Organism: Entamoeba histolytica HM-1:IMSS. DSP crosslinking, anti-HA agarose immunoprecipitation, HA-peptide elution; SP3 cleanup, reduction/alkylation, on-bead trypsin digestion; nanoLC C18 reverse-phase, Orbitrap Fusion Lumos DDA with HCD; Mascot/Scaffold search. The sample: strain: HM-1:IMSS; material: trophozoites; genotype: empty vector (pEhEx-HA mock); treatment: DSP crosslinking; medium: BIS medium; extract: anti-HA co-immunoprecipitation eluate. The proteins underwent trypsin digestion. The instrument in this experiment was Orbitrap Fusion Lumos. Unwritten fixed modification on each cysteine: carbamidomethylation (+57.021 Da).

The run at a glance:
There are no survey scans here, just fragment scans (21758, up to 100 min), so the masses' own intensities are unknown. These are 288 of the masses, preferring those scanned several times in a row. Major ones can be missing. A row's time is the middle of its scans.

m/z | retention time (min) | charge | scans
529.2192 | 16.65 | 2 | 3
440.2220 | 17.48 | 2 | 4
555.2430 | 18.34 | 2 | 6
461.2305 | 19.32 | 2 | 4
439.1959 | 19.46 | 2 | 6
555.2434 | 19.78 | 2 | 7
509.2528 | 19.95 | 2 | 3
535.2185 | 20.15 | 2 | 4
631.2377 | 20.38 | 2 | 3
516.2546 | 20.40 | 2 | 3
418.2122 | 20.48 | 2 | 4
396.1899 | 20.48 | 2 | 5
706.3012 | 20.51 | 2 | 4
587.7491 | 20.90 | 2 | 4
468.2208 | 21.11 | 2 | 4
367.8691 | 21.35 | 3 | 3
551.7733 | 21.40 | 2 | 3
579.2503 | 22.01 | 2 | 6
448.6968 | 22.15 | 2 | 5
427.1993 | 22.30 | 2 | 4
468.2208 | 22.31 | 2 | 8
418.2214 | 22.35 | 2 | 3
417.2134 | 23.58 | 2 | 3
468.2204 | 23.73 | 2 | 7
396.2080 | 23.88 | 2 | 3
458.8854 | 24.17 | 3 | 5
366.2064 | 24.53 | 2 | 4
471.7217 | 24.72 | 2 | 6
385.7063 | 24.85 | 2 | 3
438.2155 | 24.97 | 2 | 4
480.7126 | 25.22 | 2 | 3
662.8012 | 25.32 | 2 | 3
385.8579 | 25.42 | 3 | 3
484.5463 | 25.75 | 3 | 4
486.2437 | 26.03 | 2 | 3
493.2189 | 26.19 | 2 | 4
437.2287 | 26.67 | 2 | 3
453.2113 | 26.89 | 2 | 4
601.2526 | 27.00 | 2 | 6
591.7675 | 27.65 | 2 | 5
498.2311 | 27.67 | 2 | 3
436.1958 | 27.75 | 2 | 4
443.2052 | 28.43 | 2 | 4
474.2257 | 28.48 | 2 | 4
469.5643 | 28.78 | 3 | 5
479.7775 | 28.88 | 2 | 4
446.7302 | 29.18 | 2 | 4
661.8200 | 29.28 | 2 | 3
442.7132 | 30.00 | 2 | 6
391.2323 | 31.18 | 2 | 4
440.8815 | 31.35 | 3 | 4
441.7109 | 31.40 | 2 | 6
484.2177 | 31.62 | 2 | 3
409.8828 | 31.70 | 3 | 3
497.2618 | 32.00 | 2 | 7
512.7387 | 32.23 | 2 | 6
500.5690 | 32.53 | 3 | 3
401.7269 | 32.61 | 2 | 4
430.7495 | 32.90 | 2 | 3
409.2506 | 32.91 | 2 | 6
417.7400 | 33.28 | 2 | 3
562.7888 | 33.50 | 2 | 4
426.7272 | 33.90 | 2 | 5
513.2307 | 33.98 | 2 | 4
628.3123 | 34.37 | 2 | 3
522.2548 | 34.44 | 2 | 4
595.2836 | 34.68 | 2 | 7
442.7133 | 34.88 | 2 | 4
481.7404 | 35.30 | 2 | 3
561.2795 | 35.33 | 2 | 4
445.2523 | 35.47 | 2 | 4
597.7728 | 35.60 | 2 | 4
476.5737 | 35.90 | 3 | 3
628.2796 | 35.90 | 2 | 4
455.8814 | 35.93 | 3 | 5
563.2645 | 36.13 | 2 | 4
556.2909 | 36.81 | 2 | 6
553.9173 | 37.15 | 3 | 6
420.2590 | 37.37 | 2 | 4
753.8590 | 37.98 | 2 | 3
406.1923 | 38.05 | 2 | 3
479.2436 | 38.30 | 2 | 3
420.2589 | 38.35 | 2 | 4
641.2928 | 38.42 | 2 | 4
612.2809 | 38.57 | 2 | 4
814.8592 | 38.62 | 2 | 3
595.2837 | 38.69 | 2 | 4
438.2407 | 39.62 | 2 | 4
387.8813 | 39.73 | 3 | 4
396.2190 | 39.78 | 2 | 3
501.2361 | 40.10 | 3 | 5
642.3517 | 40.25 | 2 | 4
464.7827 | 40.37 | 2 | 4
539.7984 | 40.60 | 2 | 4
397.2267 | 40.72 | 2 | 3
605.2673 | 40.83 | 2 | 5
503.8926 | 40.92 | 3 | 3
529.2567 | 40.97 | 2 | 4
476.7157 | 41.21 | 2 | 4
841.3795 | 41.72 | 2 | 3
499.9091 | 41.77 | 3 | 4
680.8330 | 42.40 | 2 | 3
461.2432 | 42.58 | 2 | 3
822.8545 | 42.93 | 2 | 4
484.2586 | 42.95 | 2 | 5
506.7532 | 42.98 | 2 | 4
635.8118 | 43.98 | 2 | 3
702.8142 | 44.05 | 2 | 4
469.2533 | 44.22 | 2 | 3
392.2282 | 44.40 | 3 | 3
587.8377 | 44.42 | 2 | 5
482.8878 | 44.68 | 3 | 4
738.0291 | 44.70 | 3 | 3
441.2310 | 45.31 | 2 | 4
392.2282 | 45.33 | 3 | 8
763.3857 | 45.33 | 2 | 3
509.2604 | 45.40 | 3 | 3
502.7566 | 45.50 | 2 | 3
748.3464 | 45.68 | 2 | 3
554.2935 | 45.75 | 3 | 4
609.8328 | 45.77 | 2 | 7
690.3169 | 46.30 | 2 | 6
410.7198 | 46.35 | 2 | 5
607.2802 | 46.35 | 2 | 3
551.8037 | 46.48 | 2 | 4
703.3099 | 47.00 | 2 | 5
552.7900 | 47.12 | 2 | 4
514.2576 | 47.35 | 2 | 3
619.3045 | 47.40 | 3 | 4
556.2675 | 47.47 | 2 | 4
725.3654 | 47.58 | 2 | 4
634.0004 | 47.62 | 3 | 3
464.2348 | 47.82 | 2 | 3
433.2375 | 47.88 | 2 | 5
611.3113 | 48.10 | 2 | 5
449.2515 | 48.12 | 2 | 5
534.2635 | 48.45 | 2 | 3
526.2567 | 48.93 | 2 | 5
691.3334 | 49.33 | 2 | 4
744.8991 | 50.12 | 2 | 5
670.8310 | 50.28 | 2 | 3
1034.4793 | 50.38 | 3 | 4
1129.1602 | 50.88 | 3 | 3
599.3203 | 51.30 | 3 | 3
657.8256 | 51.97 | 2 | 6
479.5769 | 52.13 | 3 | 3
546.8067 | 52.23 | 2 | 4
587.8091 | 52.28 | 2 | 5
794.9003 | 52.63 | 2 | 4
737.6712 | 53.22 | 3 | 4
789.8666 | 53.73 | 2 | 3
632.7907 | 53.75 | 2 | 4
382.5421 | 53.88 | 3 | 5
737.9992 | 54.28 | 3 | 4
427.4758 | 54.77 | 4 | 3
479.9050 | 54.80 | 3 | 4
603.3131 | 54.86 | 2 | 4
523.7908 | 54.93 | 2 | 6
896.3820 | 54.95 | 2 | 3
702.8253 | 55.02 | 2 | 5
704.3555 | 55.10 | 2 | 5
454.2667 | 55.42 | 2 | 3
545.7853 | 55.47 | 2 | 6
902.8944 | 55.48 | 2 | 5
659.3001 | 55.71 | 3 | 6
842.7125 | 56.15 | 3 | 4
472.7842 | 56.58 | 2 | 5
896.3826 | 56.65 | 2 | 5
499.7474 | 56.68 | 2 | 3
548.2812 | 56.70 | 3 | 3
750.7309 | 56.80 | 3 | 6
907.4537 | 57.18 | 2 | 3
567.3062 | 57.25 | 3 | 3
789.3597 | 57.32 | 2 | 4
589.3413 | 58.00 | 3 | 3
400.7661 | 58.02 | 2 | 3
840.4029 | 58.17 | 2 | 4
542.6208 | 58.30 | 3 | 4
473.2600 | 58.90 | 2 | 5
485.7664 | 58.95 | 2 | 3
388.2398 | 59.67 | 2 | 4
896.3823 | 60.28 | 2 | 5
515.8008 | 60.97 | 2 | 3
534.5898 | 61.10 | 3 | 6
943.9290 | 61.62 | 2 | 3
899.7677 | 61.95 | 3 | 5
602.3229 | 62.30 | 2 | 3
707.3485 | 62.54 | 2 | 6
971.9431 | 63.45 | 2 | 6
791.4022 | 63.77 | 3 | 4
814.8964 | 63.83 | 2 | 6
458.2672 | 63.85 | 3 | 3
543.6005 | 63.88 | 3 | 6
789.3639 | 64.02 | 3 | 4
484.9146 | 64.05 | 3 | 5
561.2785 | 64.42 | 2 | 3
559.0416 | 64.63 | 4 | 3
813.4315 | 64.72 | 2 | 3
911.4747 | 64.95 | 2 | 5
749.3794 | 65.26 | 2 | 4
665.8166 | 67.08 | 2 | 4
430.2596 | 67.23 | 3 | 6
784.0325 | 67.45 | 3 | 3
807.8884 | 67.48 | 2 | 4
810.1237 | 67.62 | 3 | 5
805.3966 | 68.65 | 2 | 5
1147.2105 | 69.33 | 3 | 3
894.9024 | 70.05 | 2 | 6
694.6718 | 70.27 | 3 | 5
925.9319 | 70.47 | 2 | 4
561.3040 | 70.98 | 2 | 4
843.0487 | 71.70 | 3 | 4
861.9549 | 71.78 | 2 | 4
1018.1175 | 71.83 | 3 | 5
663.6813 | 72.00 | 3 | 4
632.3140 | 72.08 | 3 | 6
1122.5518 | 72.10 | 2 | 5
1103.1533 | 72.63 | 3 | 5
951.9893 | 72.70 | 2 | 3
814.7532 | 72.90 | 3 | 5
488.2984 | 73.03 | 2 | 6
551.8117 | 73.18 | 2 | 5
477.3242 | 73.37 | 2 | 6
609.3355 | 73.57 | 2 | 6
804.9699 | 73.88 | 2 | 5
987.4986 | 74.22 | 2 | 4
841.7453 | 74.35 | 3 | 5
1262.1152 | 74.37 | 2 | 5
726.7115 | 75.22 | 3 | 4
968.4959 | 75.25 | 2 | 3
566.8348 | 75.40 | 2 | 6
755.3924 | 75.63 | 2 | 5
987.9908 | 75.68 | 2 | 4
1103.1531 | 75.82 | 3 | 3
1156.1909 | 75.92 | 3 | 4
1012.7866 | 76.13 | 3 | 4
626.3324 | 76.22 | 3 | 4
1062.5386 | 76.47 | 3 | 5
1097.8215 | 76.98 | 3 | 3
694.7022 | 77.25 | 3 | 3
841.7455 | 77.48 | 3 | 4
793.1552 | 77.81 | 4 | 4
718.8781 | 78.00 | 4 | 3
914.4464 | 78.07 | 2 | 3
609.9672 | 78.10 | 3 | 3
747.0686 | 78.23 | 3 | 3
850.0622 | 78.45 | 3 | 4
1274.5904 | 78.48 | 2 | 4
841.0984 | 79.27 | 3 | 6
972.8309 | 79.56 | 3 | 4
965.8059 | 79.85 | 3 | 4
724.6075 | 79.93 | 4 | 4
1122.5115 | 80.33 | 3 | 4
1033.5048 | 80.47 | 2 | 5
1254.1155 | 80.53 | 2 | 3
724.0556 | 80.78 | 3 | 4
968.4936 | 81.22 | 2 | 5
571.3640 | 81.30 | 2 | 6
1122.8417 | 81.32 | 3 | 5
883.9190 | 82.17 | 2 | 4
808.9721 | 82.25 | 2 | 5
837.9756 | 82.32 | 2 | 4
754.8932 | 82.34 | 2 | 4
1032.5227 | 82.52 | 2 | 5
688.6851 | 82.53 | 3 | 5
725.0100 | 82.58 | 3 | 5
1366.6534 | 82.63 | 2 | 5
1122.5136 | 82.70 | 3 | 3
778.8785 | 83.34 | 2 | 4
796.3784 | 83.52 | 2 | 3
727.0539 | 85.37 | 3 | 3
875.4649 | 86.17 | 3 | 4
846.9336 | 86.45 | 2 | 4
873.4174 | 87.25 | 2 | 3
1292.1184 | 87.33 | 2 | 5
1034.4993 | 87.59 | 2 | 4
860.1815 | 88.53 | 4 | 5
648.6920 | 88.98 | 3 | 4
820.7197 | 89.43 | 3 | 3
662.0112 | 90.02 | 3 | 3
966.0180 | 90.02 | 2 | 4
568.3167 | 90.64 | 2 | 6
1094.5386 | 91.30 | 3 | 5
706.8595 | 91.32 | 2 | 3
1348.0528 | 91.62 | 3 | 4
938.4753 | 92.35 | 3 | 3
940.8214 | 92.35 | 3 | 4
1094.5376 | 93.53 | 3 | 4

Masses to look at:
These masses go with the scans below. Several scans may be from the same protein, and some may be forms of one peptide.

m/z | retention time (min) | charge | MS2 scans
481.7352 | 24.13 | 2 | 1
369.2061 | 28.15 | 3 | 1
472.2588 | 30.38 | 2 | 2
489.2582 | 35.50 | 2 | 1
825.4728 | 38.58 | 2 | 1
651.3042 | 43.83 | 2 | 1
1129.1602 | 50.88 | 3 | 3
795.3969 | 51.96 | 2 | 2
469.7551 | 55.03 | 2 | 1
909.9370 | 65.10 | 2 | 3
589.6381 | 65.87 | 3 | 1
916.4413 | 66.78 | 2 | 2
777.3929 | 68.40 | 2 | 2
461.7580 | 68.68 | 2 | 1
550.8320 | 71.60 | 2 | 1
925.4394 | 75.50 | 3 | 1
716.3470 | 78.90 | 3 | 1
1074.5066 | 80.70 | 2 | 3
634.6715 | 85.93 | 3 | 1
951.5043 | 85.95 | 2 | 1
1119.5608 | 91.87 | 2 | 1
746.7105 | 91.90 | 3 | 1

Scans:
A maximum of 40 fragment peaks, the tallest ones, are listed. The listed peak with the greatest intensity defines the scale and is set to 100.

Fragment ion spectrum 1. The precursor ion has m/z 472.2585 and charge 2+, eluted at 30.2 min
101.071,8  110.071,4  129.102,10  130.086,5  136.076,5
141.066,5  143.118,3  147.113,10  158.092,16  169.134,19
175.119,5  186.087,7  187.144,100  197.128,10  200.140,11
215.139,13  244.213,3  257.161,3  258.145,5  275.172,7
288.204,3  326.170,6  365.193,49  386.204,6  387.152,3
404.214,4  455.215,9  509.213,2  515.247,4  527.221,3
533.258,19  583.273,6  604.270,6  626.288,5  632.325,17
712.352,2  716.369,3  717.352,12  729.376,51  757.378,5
Assigned peaks: 147.11 y1 +K | 275.17 y2 +Q | 404.21 y3 +E | 533.26 y4 +E | 632.33 y5 +V | 729.38 y6 +P | 365.19 y6^2 | 215.14 b2 +TL | 129.10 y1-18 | 130.09 y1-17 | 257.16 y2-18 | 258.15 y2-17 | 386.20 y3-18 | 515.25 y4-18 | 712.35 y6-17 | 197.13 b2-18 | 187.14 a2 | 326.17 PVE internal | 387.15 EEQ internal | 455.22 PVEE internal | 583.27 PVEEQ internal | 101.07 imm(Q)
Possible identities:
1) TLPVEEQK (prob. 0.99)

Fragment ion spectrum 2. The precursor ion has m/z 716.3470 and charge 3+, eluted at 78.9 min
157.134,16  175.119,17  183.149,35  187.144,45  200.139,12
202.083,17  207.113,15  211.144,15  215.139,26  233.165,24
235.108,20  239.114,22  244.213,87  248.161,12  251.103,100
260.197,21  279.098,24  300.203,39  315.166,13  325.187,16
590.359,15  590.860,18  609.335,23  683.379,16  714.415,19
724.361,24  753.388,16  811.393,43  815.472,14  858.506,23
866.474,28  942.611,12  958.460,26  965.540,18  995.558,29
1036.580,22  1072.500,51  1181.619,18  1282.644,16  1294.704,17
Assigned peaks: 175.12 y1 +R | 609.34 y5 | 724.36 y6 +D | 811.39 y7 +S | 958.46 y8 +F | 1072.50 y9 +N | 1282.64 y11 +PI | 157.13 a2 | 325.19 PIN internal
Possible identities:
1) ALM[Oxidation]NGQSFPINFSDSISFR (prob. 0.90)

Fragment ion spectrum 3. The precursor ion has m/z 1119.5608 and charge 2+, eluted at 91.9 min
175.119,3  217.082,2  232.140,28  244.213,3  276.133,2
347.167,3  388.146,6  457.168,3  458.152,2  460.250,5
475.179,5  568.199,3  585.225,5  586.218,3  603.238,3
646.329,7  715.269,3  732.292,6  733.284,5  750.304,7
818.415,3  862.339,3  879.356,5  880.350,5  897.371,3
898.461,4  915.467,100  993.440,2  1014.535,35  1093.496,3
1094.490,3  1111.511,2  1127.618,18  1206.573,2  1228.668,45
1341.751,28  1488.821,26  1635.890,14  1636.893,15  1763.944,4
Assigned peaks: 175.12 y1 +R | 232.14 y2 +G | 347.17 y3 +D | 460.25 y4 +L | 646.33 y5 +W | 818.42 y7 +TA | 915.47 y8 +P | 1014.54 y9 +V | 1127.62 y10 +L | 1228.67 y11 +T | 1341.75 y12 +I | 1488.82 y13 +F | 1635.89 y14 +F | 1763.94 y15 +Q | 217.08 b2 +DT | 388.15 b4 +NG | 475.18 b5 +S | 603.24 b6 +Q | 750.30 b7 +F | 897.37 b8 +F | 1111.51 b10 +IT | 457.17 b5-18 | 458.15 b5-17 | 585.23 b6-18 | 732.29 b7-18 | 733.28 b7-17 | 879.36 b8-18 | 880.35 b8-17 | 1093.50 b10-18 | 1206.57 b11-18 | 276.13 QF internal | 1094.49 b10-18 isotope | 1636.89 y14 isotope
Possible identities:
1) DTNGSQFFITLVPTAWLDGR (prob. 0.99)

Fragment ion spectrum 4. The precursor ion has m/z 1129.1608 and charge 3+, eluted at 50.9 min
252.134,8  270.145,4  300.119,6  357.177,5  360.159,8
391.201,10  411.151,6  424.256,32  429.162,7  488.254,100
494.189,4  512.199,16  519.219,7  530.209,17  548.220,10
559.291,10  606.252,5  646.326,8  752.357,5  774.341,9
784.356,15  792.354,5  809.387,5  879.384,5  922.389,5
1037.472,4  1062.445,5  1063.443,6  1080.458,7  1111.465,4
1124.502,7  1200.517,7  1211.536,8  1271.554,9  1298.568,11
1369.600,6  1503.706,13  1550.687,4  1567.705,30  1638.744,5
Assigned peaks: 391.20 y3 +PM[Oxidation]K | 488.25 y4 +P | 559.29 y5 +A | 646.33 y6 +S | 809.39 y7 +Y | 1037.47 y9 +NN | 1124.50 y10 +S | 1211.54 y11 +S | 1298.57 y12 +S | 1369.60 y13 +A | 1567.71 y15 +PT | 784.36 y15^2 | 1638.74 y16 +A | 548.22 b5 | 424.26 y4-64 | 792.35 y7-17 | 1503.71 y15-64 | 1550.69 y15-17 | 752.36 y15-64^2 | 429.16 b4-18 | 530.21 b5-18 | 252.13 APT-18 internal | 270.15 APT internal | 357.18 TTPG internal | 519.22 PGSYN internal | 606.25 PGSYNS internal
Possible identities:
1) ETDTTPGSYNSSVSSYAAPTASSSNNYSAPPM[Oxidation]K (prob. 0.90)

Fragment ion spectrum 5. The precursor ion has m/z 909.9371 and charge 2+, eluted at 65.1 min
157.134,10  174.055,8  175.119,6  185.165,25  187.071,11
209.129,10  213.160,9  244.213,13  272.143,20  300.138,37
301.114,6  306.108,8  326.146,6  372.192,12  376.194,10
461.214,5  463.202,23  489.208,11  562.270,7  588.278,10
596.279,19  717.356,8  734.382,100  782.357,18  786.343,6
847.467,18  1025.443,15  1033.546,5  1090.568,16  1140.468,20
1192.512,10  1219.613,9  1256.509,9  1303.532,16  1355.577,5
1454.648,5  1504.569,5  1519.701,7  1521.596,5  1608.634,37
Assigned peaks: 734.38 y6 | 847.47 y7 +I | 1033.55 y8 +W | 1090.57 y9 +G | 1219.61 y10 +E | 187.07 b2 +GE | 717.36 y6-17 | 301.11 N[Deamidated]GQ internal | 326.15 PNN internal | 489.21 PNNY internal | 588.28 PNNYV internal
Possible identities:
1) GELN[Deamidated]GQEGWIPNNYVK (prob. 0.90)

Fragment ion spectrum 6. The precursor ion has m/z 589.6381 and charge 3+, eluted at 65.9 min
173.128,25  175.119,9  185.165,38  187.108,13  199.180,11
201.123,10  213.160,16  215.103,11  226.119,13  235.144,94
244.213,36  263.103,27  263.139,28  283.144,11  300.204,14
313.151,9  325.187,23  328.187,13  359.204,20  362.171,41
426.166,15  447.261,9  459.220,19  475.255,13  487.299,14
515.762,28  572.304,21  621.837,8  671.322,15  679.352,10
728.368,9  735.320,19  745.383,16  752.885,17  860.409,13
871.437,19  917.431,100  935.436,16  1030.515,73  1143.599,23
Assigned peaks: 175.12 y1 +R | 359.20 y3 +PS | 487.30 y4 +K | 745.38 y6 +EE | 860.41 y7 +D | 917.43 y8 +G | 459.22 y8^2 | 1030.52 y9 +I | 515.76 y9^2 | 1143.60 y10 +I | 572.30 y10^2 | 621.84 y11^2 +V | 679.35 y12^2 +D | 752.89 y13^2 +F | 263.14 b2 +VY | 235.14 a2 | 185.17 VI-28 internal | 187.11 DV-28 internal | 213.16 VI internal | 215.10 DV internal | 263.10 FD internal | 328.19 DVI internal | 362.17 FDV internal | 426.17 YFD internal | 475.26 FDVI internal
Possible identities:
1) VYFDVIIGDEEKPSR (prob. 0.99)

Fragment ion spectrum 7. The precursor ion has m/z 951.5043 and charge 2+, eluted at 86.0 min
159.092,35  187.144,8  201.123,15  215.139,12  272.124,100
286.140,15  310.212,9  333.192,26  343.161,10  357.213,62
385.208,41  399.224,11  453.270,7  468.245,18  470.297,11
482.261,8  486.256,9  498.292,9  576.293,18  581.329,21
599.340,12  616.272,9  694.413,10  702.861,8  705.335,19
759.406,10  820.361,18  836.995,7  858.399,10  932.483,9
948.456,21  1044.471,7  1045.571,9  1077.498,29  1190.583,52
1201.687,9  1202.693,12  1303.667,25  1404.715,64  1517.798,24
Assigned peaks: 333.19 y2 +WK | 576.29 y4 +GW | 705.34 y5 +E | 820.36 y6 +D | 948.46 y7 +K | 1077.50 y8 +E | 1190.58 y9 +L | 1303.67 y10 +I | 1404.72 y11 +T | 702.86 y11^2 | 1517.80 y12 +I | 759.41 y12^2 | 272.12 b3 +VGD | 385.21 b4 +I | 498.29 b5 +I | 599.34 b6 +T | 581.33 b6-18 | 694.41 b7-18 | 357.21 a4 | 470.30 a5 | 187.14 IT-28 internal | 215.14 IT internal | 286.14 GDI internal | 399.22 GDII internal | 486.26 LEKD internal | 159.09 imm(W)
Possible identities:
1) VGDIITILEKDEGWWK (prob. 0.99)

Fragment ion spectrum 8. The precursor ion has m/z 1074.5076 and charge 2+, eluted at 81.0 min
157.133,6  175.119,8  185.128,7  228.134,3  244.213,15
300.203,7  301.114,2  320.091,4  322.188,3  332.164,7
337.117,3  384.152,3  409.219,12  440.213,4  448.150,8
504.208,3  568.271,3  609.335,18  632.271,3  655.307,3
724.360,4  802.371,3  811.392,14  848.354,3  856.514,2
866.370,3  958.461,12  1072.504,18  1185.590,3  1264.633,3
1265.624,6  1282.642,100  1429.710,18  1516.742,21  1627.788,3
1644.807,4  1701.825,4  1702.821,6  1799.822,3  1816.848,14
Relative to scan 2, the neutral mass is about 0.98 Da heavier. Shared peaks include that scan's y1, y5, y6, y7, y8, y9 and y11.
Assigned peaks: 175.12 y1 +R | 322.19 y2 +F | 409.22 y3 +S | 609.34 y5 +SI | 724.36 y6 +D | 811.39 y7 +S | 958.46 y8 +F | 1072.50 y9 +N | 1185.59 y10 +I | 1282.64 y11 +P | 1429.71 y12 +F | 1516.74 y13 +S | 1644.81 y14 +Q | 1701.83 y15 +G | 1816.85 y16 +N[Deamidated] | 185.13 b2 +AL | 332.16 b3 +M[Oxidation] | 504.21 b5 +N[Deamidated]G | 632.27 b6 +Q | 866.37 b8 +SF | 1264.63 y11-18 | 1265.62 y11-17 | 1627.79 y14-17 | 1799.82 y16-17 | 440.21 b5-64 | 568.27 b6-64 | 655.31 b7-64 | 802.37 b8-64 | 848.35 b8-18 | 157.13 a2 | 228.13 IN internal | 301.11 N[Deamidated]GQ internal | 320.09 M[Oxidation]N[Deamidated]G internal | 448.15 M[Oxidation]N[Deamidated]GQ internal | 1702.82 y15 isotope
Possible identities:
1) ALM[Oxidation]N[Deamidated]GQSFPINFSDSISFR (prob. 0.98)

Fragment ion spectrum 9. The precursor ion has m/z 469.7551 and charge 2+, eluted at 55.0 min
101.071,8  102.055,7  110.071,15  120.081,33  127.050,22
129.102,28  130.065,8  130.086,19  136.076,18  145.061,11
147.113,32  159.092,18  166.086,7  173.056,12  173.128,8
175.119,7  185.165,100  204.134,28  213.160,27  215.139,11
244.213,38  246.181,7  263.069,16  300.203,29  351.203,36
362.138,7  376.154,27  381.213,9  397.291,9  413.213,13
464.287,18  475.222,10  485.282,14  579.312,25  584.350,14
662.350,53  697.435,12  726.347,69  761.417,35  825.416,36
Assigned peaks: 147.11 y1 +K | 204.13 y2 +G | 351.20 y3 +F | 464.29 y4 +L | 579.31 y5 +D | 726.35 y6 +M[Oxidation] | 825.42 y7 +V | 413.21 y7^2 | 213.16 b2 +IV | 475.22 b4 +M[Oxidation]D | 129.10 y1-18 | 130.09 y1-17 | 662.35 y6-64 | 761.42 y7-64 | 381.21 y7-64^2 | 185.17 a2 | 263.07 M[Oxidation]D internal | 362.14 VM[Oxidation]D internal | 376.15 M[Oxidation]DL internal | 120.08 imm(F)
Possible identities:
1) IVM[Oxidation]DLFGK (prob. 0.99)

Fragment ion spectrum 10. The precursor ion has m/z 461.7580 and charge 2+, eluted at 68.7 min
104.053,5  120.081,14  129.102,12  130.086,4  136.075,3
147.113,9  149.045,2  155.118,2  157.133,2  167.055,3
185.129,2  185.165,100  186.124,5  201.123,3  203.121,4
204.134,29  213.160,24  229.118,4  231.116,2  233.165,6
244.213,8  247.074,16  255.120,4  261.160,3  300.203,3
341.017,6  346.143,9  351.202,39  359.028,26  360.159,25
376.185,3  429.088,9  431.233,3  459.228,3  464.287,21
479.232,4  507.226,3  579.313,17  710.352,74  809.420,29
Compared with scan 9, the neutral mass is about 15.99 Da lighter. The peaks in common include scan 9's b2, y1, y2, y3, y4 and y5. Shifted by that mass: scan 9's b4 to 459.23, y6 to 710.35, y7 to 809.42.
Assigned peaks: 147.11 y1 +K | 204.13 y2 +G | 351.20 y3 +F | 464.29 y4 +L | 579.31 y5 +D | 710.35 y6 +M | 809.42 y7 +V | 213.16 b2 +IV | 459.23 b4 +MD | 129.10 y1-18 | 130.09 y1-17 | 186.12 y2-18 | 185.17 a2 | 431.23 a4 | 201.12 DL-28 internal | 203.12 VM-28 internal | 229.12 DL internal | 231.12 VM internal | 233.17 LF-28 internal | 247.07 MD internal | 261.16 LF internal | 346.14 VMD internal | 360.16 MDL internal | 376.19 DLF internal | 507.23 MDLF internal | 104.05 imm(M) | 120.08 imm(F)
Possible identities:
1) IVMDLFGK (prob. 0.99)

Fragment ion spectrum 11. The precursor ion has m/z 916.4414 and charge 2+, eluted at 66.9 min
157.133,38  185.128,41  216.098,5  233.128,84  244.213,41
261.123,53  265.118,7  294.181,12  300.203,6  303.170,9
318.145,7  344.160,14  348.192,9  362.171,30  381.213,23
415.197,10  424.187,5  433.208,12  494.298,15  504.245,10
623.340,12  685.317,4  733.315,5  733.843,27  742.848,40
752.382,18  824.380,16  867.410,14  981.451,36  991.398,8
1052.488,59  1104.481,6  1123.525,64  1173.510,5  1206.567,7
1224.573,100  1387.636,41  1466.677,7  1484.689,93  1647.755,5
Assigned peaks: 294.18 y2 +FK | 381.21 y3 +S | 494.30 y4 +L | 623.34 y5 +E | 752.38 y6 +E | 867.41 y7 +D | 981.45 y8 +N | 1052.49 y9 +A | 1123.53 y10 +A | 1224.57 y11 +T | 1387.64 y12 +Y | 1484.69 y13 +P | 742.85 y13^2 | 1647.76 y14 +Y | 824.38 y14^2 | 185.13 b2 +AL | 348.19 b3 +Y | 1206.57 y11-18 | 685.32 y12-18^2 | 1466.68 y13-18 | 733.84 y13-18^2 | 157.13 a2 | 233.13 YP-28 internal | 261.12 YP internal | 265.12 YT internal | 344.16 PYT-18 internal | 362.17 PYT internal | 424.19 YPY internal | 433.21 PYTA internal | 504.25 PYTAA internal
Possible identities:
1) ALYPYTAANDEELSFK (prob. 0.99)

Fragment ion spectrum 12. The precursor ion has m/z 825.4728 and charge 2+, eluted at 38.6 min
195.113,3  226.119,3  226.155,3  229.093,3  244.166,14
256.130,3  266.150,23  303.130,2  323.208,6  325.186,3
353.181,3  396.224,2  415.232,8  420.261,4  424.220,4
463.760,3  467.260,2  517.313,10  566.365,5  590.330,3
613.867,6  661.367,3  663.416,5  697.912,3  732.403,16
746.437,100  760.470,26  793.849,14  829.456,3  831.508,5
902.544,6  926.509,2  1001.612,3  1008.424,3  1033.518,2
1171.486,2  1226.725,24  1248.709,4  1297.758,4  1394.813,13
Assigned peaks: 244.17 y2 +PK | 566.37 y5 +PPK | 663.42 y6 +P | 760.47 y7 +P | 831.51 y8 +A | 902.54 y9 +A | 1001.61 y10 +V | 1226.73 y12 +PQ | 613.87 y12^2 | 1297.76 y13 +A | 1394.81 y14 +P | 697.91 y14^2 | 746.44 y15^2 +P | 256.13 b3 +SAP | 353.18 b4 +P | 424.22 b5 +A | 226.16 y2-18 | 325.19 a4 | 396.22 a5 | 195.11 PP internal | 226.12 PQ internal | 266.15 APP internal | 323.21 PPK internal | 420.26 PPPK internal | 467.26 PQVAA internal | 517.31 PPPPK internal | 590.33 PPAPQV internal
Possible identities:
1) SAPPAPQVAAPPPPKPK (prob. 0.99)

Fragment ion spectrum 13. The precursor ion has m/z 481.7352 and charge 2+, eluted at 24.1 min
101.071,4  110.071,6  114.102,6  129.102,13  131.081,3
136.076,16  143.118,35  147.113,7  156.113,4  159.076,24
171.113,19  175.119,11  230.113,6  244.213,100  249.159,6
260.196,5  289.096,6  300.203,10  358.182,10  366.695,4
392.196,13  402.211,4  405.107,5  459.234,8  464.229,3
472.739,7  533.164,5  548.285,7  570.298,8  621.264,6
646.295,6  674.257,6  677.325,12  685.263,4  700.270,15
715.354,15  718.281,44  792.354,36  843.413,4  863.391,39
Assigned peaks: 147.11 y1 +K | 260.20 y2 +I | 548.29 y4 +CQ | 677.33 y5 +E | 792.35 y6 +D | 863.39 y7 +A | 171.11 b2 +VA | 129.10 y1-18 | 685.26 b6-18 | 143.12 a2 | 405.11 DEC internal | 533.16 DECQ internal | 101.07 imm(Q)
Possible identities:
1) VADECQIK (prob. 0.99)

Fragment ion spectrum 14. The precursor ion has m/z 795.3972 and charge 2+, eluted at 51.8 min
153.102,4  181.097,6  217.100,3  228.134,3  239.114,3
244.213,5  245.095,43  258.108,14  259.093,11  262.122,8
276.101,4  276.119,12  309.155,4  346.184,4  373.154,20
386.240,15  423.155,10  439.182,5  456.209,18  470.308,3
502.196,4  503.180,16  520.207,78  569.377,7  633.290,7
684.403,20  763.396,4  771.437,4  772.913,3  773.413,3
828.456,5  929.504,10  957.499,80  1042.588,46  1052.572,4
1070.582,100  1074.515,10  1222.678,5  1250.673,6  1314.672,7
Assigned peaks: 276.12 y2 +QE | 423.16 y3 +M[Oxidation] | 520.21 y4 +P | 633.29 y5 +L | 470.31 b4 | 569.38 b5 +V | 684.40 b6 +D | 771.44 b7 +S | 828.46 b8 +G | 957.50 b9 +E | 1070.58 b10 +L | 1314.67 b12 +PM[Oxidation] | 258.11 y2-18 | 259.09 y2-17 | 456.21 y4-64 | 502.20 y4-18 | 503.18 y4-17 | 1052.57 b10-18 | 1250.67 b12-64 | 929.50 a9 | 1042.59 a10 | 763.40 precursor-64^2 | 217.10 PM[Oxidation]-28 internal | 245.10 PM[Oxidation] internal | 276.10 M[Oxidation]Q internal | 373.15 PM[Oxidation]Q internal
Possible identities:
1) RVTIVDSGELPM[Oxidation]QE (prob. 0.99)

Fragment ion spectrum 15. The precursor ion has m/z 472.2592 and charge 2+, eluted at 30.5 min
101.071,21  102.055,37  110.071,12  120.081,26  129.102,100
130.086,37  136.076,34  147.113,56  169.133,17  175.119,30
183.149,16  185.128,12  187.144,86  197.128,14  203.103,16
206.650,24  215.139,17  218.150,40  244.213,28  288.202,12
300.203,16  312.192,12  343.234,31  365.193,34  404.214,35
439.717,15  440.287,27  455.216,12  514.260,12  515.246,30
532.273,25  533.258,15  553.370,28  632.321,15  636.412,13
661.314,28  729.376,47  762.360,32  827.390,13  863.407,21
Same precursor as scan 1 and at about the same time. The peaks in common include that scan's b2, y1, y3, y4, y5, y6 and y6^2.
Assigned peaks: 147.11 y1 +K | 404.21 y3 +EQ | 533.26 y4 +E | 632.32 y5 +V | 729.38 y6 +P | 365.19 y6^2 | 215.14 b2 +TL | 312.19 b3 +P | 129.10 y1-18 | 130.09 y1-17 | 515.25 y4-18 | 197.13 b2-18 | 187.14 a2 | 455.22 PVEE internal | 101.07 imm(Q) | 102.06 imm(E)
Possible identities:
1) TLPVEEQK (prob. 0.99)
Likely also present: KITPITTEQGEAK (3+), giving 218.15 y2 | 343.23 b3 | 440.29 b4 | 532.27 y5 | 553.37 b5 | 661.31 y6 | 762.36 y7 | 863.41 y8

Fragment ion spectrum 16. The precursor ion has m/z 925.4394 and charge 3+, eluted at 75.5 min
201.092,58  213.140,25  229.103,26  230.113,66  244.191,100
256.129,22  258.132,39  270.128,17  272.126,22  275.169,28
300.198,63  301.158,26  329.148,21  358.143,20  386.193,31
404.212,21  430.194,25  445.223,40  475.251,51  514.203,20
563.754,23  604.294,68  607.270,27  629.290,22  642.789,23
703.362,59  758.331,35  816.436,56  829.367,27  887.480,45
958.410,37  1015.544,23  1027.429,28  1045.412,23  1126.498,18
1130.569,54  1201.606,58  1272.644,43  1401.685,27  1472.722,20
Assigned peaks: 275.17 y2 +QK | 404.21 y3 +E | 475.25 y4 +A | 604.29 y5 +E | 703.36 y6 +V | 887.48 y8 +AL | 1015.54 y9 +Q | 1130.57 y10 +D | 1201.61 y11 +A | 1272.64 y12 +A | 1401.69 y13 +E | 1472.72 y14 +A | 230.11 b2 +TQ | 430.19 b4 +AE | 629.29 b6 +QA | 758.33 b7 +E | 829.37 b8 +A | 958.41 b9 +E | 1027.43 b10-18 | 1126.50 b11-18 | 272.13 AEA internal | 329.15 QAE internal
Possible identities:
1) TQAEQAEAESVSAAEAADQALVEAEQK (prob. 0.99)

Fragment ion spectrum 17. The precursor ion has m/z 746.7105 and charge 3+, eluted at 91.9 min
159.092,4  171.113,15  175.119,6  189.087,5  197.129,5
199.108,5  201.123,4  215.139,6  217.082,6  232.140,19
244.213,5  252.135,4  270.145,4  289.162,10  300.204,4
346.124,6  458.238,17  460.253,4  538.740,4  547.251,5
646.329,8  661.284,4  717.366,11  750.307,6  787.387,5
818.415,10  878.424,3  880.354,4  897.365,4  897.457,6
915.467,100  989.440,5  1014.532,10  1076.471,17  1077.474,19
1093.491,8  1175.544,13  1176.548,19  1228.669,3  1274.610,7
Same neutral mass as scan 3, at another charge and at about the same time. The peaks in common include scan 3's y1, y2, y4, y5, y7, y8, y9 and y11.
Assigned peaks: 175.12 y1 +R | 232.14 y2 +G | 460.25 y4 +LD | 646.33 y5 +W | 717.37 y6 +A | 818.42 y7 +T | 915.47 y8 +P | 458.24 y8^2 | 1014.53 y9 +V | 1228.67 y11 +TL | 217.08 b2 +DT | 750.31 b7 | 897.37 b8 +F | 897.46 y8-18 | 880.35 b8-17 | 1093.49 b10-18 | 189.09 a2 | 197.13 VP internal | 199.11 PT internal | 215.14 IT internal | 252.14 PTA-18 internal | 270.15 PTA internal | 159.09 imm(W)
Possible identities:
1) DTNGSQFFITLVPTAWLDGR (prob. 0.99)
Likely also present: GILGYTEDLVVSSDFVHDNR (3+), giving 171.11 b2 | 289.16 y2 | 787.39 y6 | 989.44 y8 | 1076.47 y9 | 1175.54 y10 | 1274.61 y11

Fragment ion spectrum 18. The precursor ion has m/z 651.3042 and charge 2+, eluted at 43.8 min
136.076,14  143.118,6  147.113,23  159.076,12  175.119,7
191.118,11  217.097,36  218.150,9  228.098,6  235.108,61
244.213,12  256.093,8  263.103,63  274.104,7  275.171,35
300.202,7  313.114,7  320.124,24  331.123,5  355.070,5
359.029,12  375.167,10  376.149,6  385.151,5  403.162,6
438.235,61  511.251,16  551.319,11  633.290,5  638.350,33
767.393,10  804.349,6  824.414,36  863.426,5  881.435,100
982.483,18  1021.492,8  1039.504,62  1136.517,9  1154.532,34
Assigned peaks: 147.11 y1 +K | 218.15 y2 +A | 275.17 y3 +G | 438.24 y4 +Y | 551.32 y5 +I | 638.35 y6 +S | 767.39 y7 +E | 824.41 y8 +G | 881.44 y9 +G | 982.48 y10 +T | 1039.50 y11 +G | 1154.53 y12 +D | 263.10 b2 +FD | 320.12 b3 +G | 863.43 y9-18 | 1021.49 y11-18 | 511.25 y11-18^2 | 1136.52 y12-18 | 403.16 b4-18 | 235.11 a2 | 159.08 GT internal | 256.09 DGT-18 internal | 274.10 DGT internal | 331.12 DGTG internal | 136.08 imm(Y)
Possible identities:
1) FDGTGGESIYGAK (prob. 0.99)

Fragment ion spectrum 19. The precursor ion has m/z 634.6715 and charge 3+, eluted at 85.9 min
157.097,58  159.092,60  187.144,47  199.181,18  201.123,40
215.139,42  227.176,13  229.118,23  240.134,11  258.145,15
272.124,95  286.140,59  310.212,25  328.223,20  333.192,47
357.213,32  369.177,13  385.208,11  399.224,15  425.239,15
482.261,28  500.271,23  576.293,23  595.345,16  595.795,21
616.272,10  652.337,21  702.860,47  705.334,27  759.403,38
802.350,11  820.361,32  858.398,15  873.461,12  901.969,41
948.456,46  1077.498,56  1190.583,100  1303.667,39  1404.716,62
Same neutral mass as scan 7, at another charge and at about the same time. The peaks in common include scan 7's y6, y7, y8, y9, y10, y11, y11^2 and y12^2.
Assigned peaks: 333.19 y2 +WK | 576.29 y4 +GW | 705.33 y5 +E | 820.36 y6 +D | 948.46 y7 +K | 1077.50 y8 +E | 1190.58 y9 +L | 595.80 y9^2 | 1303.67 y10 +I | 652.34 y10^2 | 1404.72 y11 +T | 702.86 y11^2 | 759.40 y12^2 +I | 873.46 y14^2 +DI | 901.97 y15^2 +G | 157.10 b2 +VG | 272.12 b3 +D | 385.21 b4 +I | 802.35 y6-18 | 357.21 a4 | 187.14 IT-28 internal | 199.18 II-28 internal | 201.12 DI-28 internal | 215.14 IT internal | 227.18 II internal | 229.12 DI internal | 240.13 EK-18 internal | 258.15 EK internal | 286.14 GDI internal | 310.21 IIT-18 internal | 328.22 IIT internal | 399.22 GDII internal | 159.09 imm(W)
Possible identities:
1) VGDIITILEKDEGWWK (prob. 0.99)

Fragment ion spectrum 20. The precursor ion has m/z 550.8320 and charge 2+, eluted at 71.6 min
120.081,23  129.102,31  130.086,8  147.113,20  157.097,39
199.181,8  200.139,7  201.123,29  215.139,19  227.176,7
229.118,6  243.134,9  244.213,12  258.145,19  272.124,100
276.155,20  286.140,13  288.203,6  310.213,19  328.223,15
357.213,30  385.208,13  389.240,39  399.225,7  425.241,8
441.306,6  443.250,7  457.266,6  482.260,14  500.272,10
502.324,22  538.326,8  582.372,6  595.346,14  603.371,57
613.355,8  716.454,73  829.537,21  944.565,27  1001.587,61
Against scan 19, this peptide measures about 801.34 Da lighter. Recurring here: that scan's b2, b3 and b4. Shifted by that mass: that scan's y7 to 147.11 (y1 here), y8 to 276.16 (y2 here), y9 to 389.24 (y3 here), y10 to 502.32 (y4 here), y11 to 603.37 (y5 here).
Assigned peaks: 147.11 y1 +K | 276.16 y2 +E | 389.24 y3 +L | 502.32 y4 +I | 603.37 y5 +T | 716.45 y6 +I | 829.54 y7 +I | 944.57 y8 +D | 1001.59 y9 +G | 157.10 b2 +VG | 272.12 b3 +D | 385.21 b4 +I | 130.09 y1-17 | 258.15 y2-18 | 129.10 a2 | 357.21 a4 | 199.18 II-28 internal | 201.12 DI-28 internal | 215.14 IT internal | 227.18 II internal | 229.12 DI internal | 243.13 LE internal | 286.14 GDI internal | 310.21 IIT-18 internal | 328.22 IIT internal | 399.23 GDII internal | 441.31 IITI internal | 443.25 DIIT internal | 457.27 TILE internal
Possible identities:
1) VGDIITILEK (prob. 0.99)

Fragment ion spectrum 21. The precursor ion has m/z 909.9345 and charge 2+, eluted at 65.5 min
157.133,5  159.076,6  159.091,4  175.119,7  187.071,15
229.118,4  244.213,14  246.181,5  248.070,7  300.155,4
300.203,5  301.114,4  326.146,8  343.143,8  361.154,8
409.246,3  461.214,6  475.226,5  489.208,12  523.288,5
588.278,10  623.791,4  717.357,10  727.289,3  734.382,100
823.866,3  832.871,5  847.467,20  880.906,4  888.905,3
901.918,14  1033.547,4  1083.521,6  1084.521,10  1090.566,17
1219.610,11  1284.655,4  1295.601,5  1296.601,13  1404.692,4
Same precursor as scan 5 and at about the same time. Recurring here: scan 5's b2, y6, y7, y8, y9 and y10.
Assigned peaks: 246.18 y2 +VK | 409.25 y3 +Y | 523.29 y4 +N | 734.38 y6 +PN | 847.47 y7 +I | 1033.55 y8 +W | 1090.57 y9 +G | 1219.61 y10 +E | 1404.69 y12 +GQ | 187.07 b2 +GE | 300.16 b3 +L | 717.36 y6-17 | 159.08 a2 | 229.12 LN[Deamidated] internal | 301.11 N[Deamidated]GQ internal | 326.15 PNN internal | 489.21 PNNY internal | 588.28 PNNYV internal | 159.09 imm(W)
Possible identities:
1) GELN[Deamidated]GQEGWIPNNYVK (prob. 0.98)

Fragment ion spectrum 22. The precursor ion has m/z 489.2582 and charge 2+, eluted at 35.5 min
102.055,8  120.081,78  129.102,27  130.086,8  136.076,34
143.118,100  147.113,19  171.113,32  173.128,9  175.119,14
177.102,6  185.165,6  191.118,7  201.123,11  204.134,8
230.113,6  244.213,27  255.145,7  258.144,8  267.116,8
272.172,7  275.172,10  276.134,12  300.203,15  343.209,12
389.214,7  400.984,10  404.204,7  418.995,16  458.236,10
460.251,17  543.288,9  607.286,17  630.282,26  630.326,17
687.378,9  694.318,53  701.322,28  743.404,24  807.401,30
Assigned peaks: 147.11 y1 +K | 204.13 y2 +G | 275.17 y3 +A | 389.21 y4 +N | 460.25 y5 +A | 607.29 y6 +M[Oxidation] | 694.32 y7 +S | 807.40 y8 +L | 404.20 y8^2 | 171.11 b2 +GI | 129.10 y1-18 | 130.09 y1-17 | 258.14 y3-17 | 543.29 y6-64 | 743.40 y8-64 | 143.12 a2 | 173.13 LS-28 internal | 201.12 LS internal
Possible identities:
1) GILSM[Oxidation]ANAGK (prob. 0.99)

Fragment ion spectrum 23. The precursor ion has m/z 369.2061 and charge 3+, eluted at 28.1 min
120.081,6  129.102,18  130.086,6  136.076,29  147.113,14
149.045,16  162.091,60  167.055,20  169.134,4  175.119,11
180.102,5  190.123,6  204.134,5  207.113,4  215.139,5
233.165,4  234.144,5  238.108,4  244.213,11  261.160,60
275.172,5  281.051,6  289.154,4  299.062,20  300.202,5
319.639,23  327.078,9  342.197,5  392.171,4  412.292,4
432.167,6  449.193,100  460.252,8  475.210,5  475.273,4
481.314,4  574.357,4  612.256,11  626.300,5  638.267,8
Compared with scan 22, this peptide measures about 128.09 Da heavier. The peaks in common include scan 22's y1, y2, y3 and y5.
Assigned peaks: 147.11 y1 +K | 204.13 y2 +G | 275.17 y3 +A | 460.25 y5 +AN | 412.29 b4 | 129.10 y1-18 | 130.09 y1-17 | 481.31 b5-18
Possible identities:
1) KGILSM[Oxidation]ANAGK (prob. 0.90)

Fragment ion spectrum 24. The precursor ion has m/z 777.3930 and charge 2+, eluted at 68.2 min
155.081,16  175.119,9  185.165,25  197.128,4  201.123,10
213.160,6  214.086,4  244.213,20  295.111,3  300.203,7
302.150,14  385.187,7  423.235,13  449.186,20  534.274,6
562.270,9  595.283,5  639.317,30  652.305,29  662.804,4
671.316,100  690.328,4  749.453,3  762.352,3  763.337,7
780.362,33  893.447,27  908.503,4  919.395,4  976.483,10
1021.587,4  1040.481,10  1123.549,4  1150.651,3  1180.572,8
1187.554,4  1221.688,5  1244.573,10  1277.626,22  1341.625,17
Assigned peaks: 175.12 y1 +R | 423.24 y3 +FT | 595.28 y5 +GD | 652.31 y6 +G | 780.36 y7 +Q | 893.45 y8 +I | 1040.48 y9 +M[Oxidation] | 1187.55 y10 +F | 1244.57 y11 +G | 1341.63 y12 +P | 671.32 y12^2 | 213.16 b2 +VI | 762.35 y7-18 | 763.34 y7-17 | 976.48 y9-64 | 1123.55 y10-64 | 1180.57 y11-64 | 1277.63 y12-64 | 639.32 y12-64^2 | 662.80 y12-17^2 | 185.17 a2 | 155.08 PG internal | 295.11 FM[Oxidation] internal | 302.15 PGF internal | 449.19 PGFM[Oxidation] internal | 562.27 PGFM[Oxidation]I internal | 690.33 PGFM[Oxidation]IQ internal
Possible identities:
1) VIPGFM[Oxidation]IQGGDFTR (prob. 0.99)

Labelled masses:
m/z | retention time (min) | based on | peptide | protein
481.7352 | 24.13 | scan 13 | VADECQIK | Calcium-regulated actin-bundling protein C-terminal domain-containing protein (C4M8Z5)
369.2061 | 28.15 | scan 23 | KGILSM[Oxidation]ANAGK | Peptidyl-prolyl cis-trans isomerase (C4M525)
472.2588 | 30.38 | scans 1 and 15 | TLPVEEQK | Unconventional myosin IB (C4LUC7)
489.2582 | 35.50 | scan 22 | GILSM[Oxidation]ANAGK | Peptidyl-prolyl cis-trans isomerase (C4M525)
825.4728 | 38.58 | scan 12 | SAPPAPQVAAPPPPKPK | Unconventional myosin IB (C4LUC7)
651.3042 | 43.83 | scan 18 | FDGTGGESIYGAK | Peptidyl-prolyl cis-trans isomerase (C4M525)
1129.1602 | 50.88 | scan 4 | ETDTTPGSYNSSVSSYAAPTASSSNNYSAPPM[Oxidation]K | Unconventional myosin IB (C4LUC7)
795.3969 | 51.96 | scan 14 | RVTIVDSGELPM[Oxidation]QE | Peptidyl-prolyl cis-trans isomerase (C4M525)
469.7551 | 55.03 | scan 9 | IVM[Oxidation]DLFGK | Peptidyl-prolyl cis-trans isomerase (C4M525)
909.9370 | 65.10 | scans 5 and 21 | GELN[Deamidated]GQEGWIPNNYVK | Unconventional myosin IB (C4LUC7)
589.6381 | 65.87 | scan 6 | VYFDVIIGDEEKPSR | Peptidyl-prolyl cis-trans isomerase (C4M525)
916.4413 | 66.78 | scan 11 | ALYPYTAANDEELSFK | Unconventional myosin IB (C4LUC7)
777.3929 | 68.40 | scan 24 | VIPGFM[Oxidation]IQGGDFTR | Peptidyl-prolyl cis-trans isomerase (C4M525)
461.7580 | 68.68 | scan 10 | IVMDLFGK | Peptidyl-prolyl cis-trans isomerase (C4M525)
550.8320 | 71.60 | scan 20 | VGDIITILEK | Unconventional myosin IB (C4LUC7)
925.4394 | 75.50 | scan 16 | TQAEQAEAESVSAAEAADQALVEAEQK | Calcium-regulated actin-bundling protein C-terminal domain-containing protein (C4M8Z5)
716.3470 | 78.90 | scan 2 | ALM[Oxidation]NGQSFPINFSDSISFR | Unconventional myosin IB (C4LUC7)
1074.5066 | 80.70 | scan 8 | ALM[Oxidation]N[Deamidated]GQSFPINFSDSISFR | Unconventional myosin IB (C4LUC7)
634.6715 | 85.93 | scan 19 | VGDIITILEKDEGWWK | Unconventional myosin IB (C4LUC7)
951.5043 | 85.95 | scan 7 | VGDIITILEKDEGWWK | Unconventional myosin IB (C4LUC7)
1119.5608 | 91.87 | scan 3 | DTNGSQFFITLVPTAWLDGR | Peptidyl-prolyl cis-trans isomerase (C4M525)
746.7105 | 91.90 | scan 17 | DTNGSQFFITLVPTAWLDGR | Peptidyl-prolyl cis-trans isomerase (C4M525)

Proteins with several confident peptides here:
- Scans 1, 2, 4, 5, 7, 8, 11, 12, 15, 19, 20 and 21: 8 peptides of Unconventional myosin IB (EHI_110810, C4LUC7). These scans cover residues 885-903, 923-930, 945-994 and 1000-1047 of its 1049 residues.
- Scans 3, 6, 9, 10, 14, 17, 18, 22, 23 and 24: 8 peptides of Peptidyl-prolyl cis-trans isomerase (EHI_128100, C4M525). These scans cover residues 24-46, 82-108, 121-151 and 181-194 of its 194 residues.
- Scans 13 and 16: 2 peptides of Calcium-regulated actin-bundling protein C-terminal domain-containing protein (EHI_086690, C4M8Z5). These scans cover residues 165-172 and 309-335 of its 382 residues.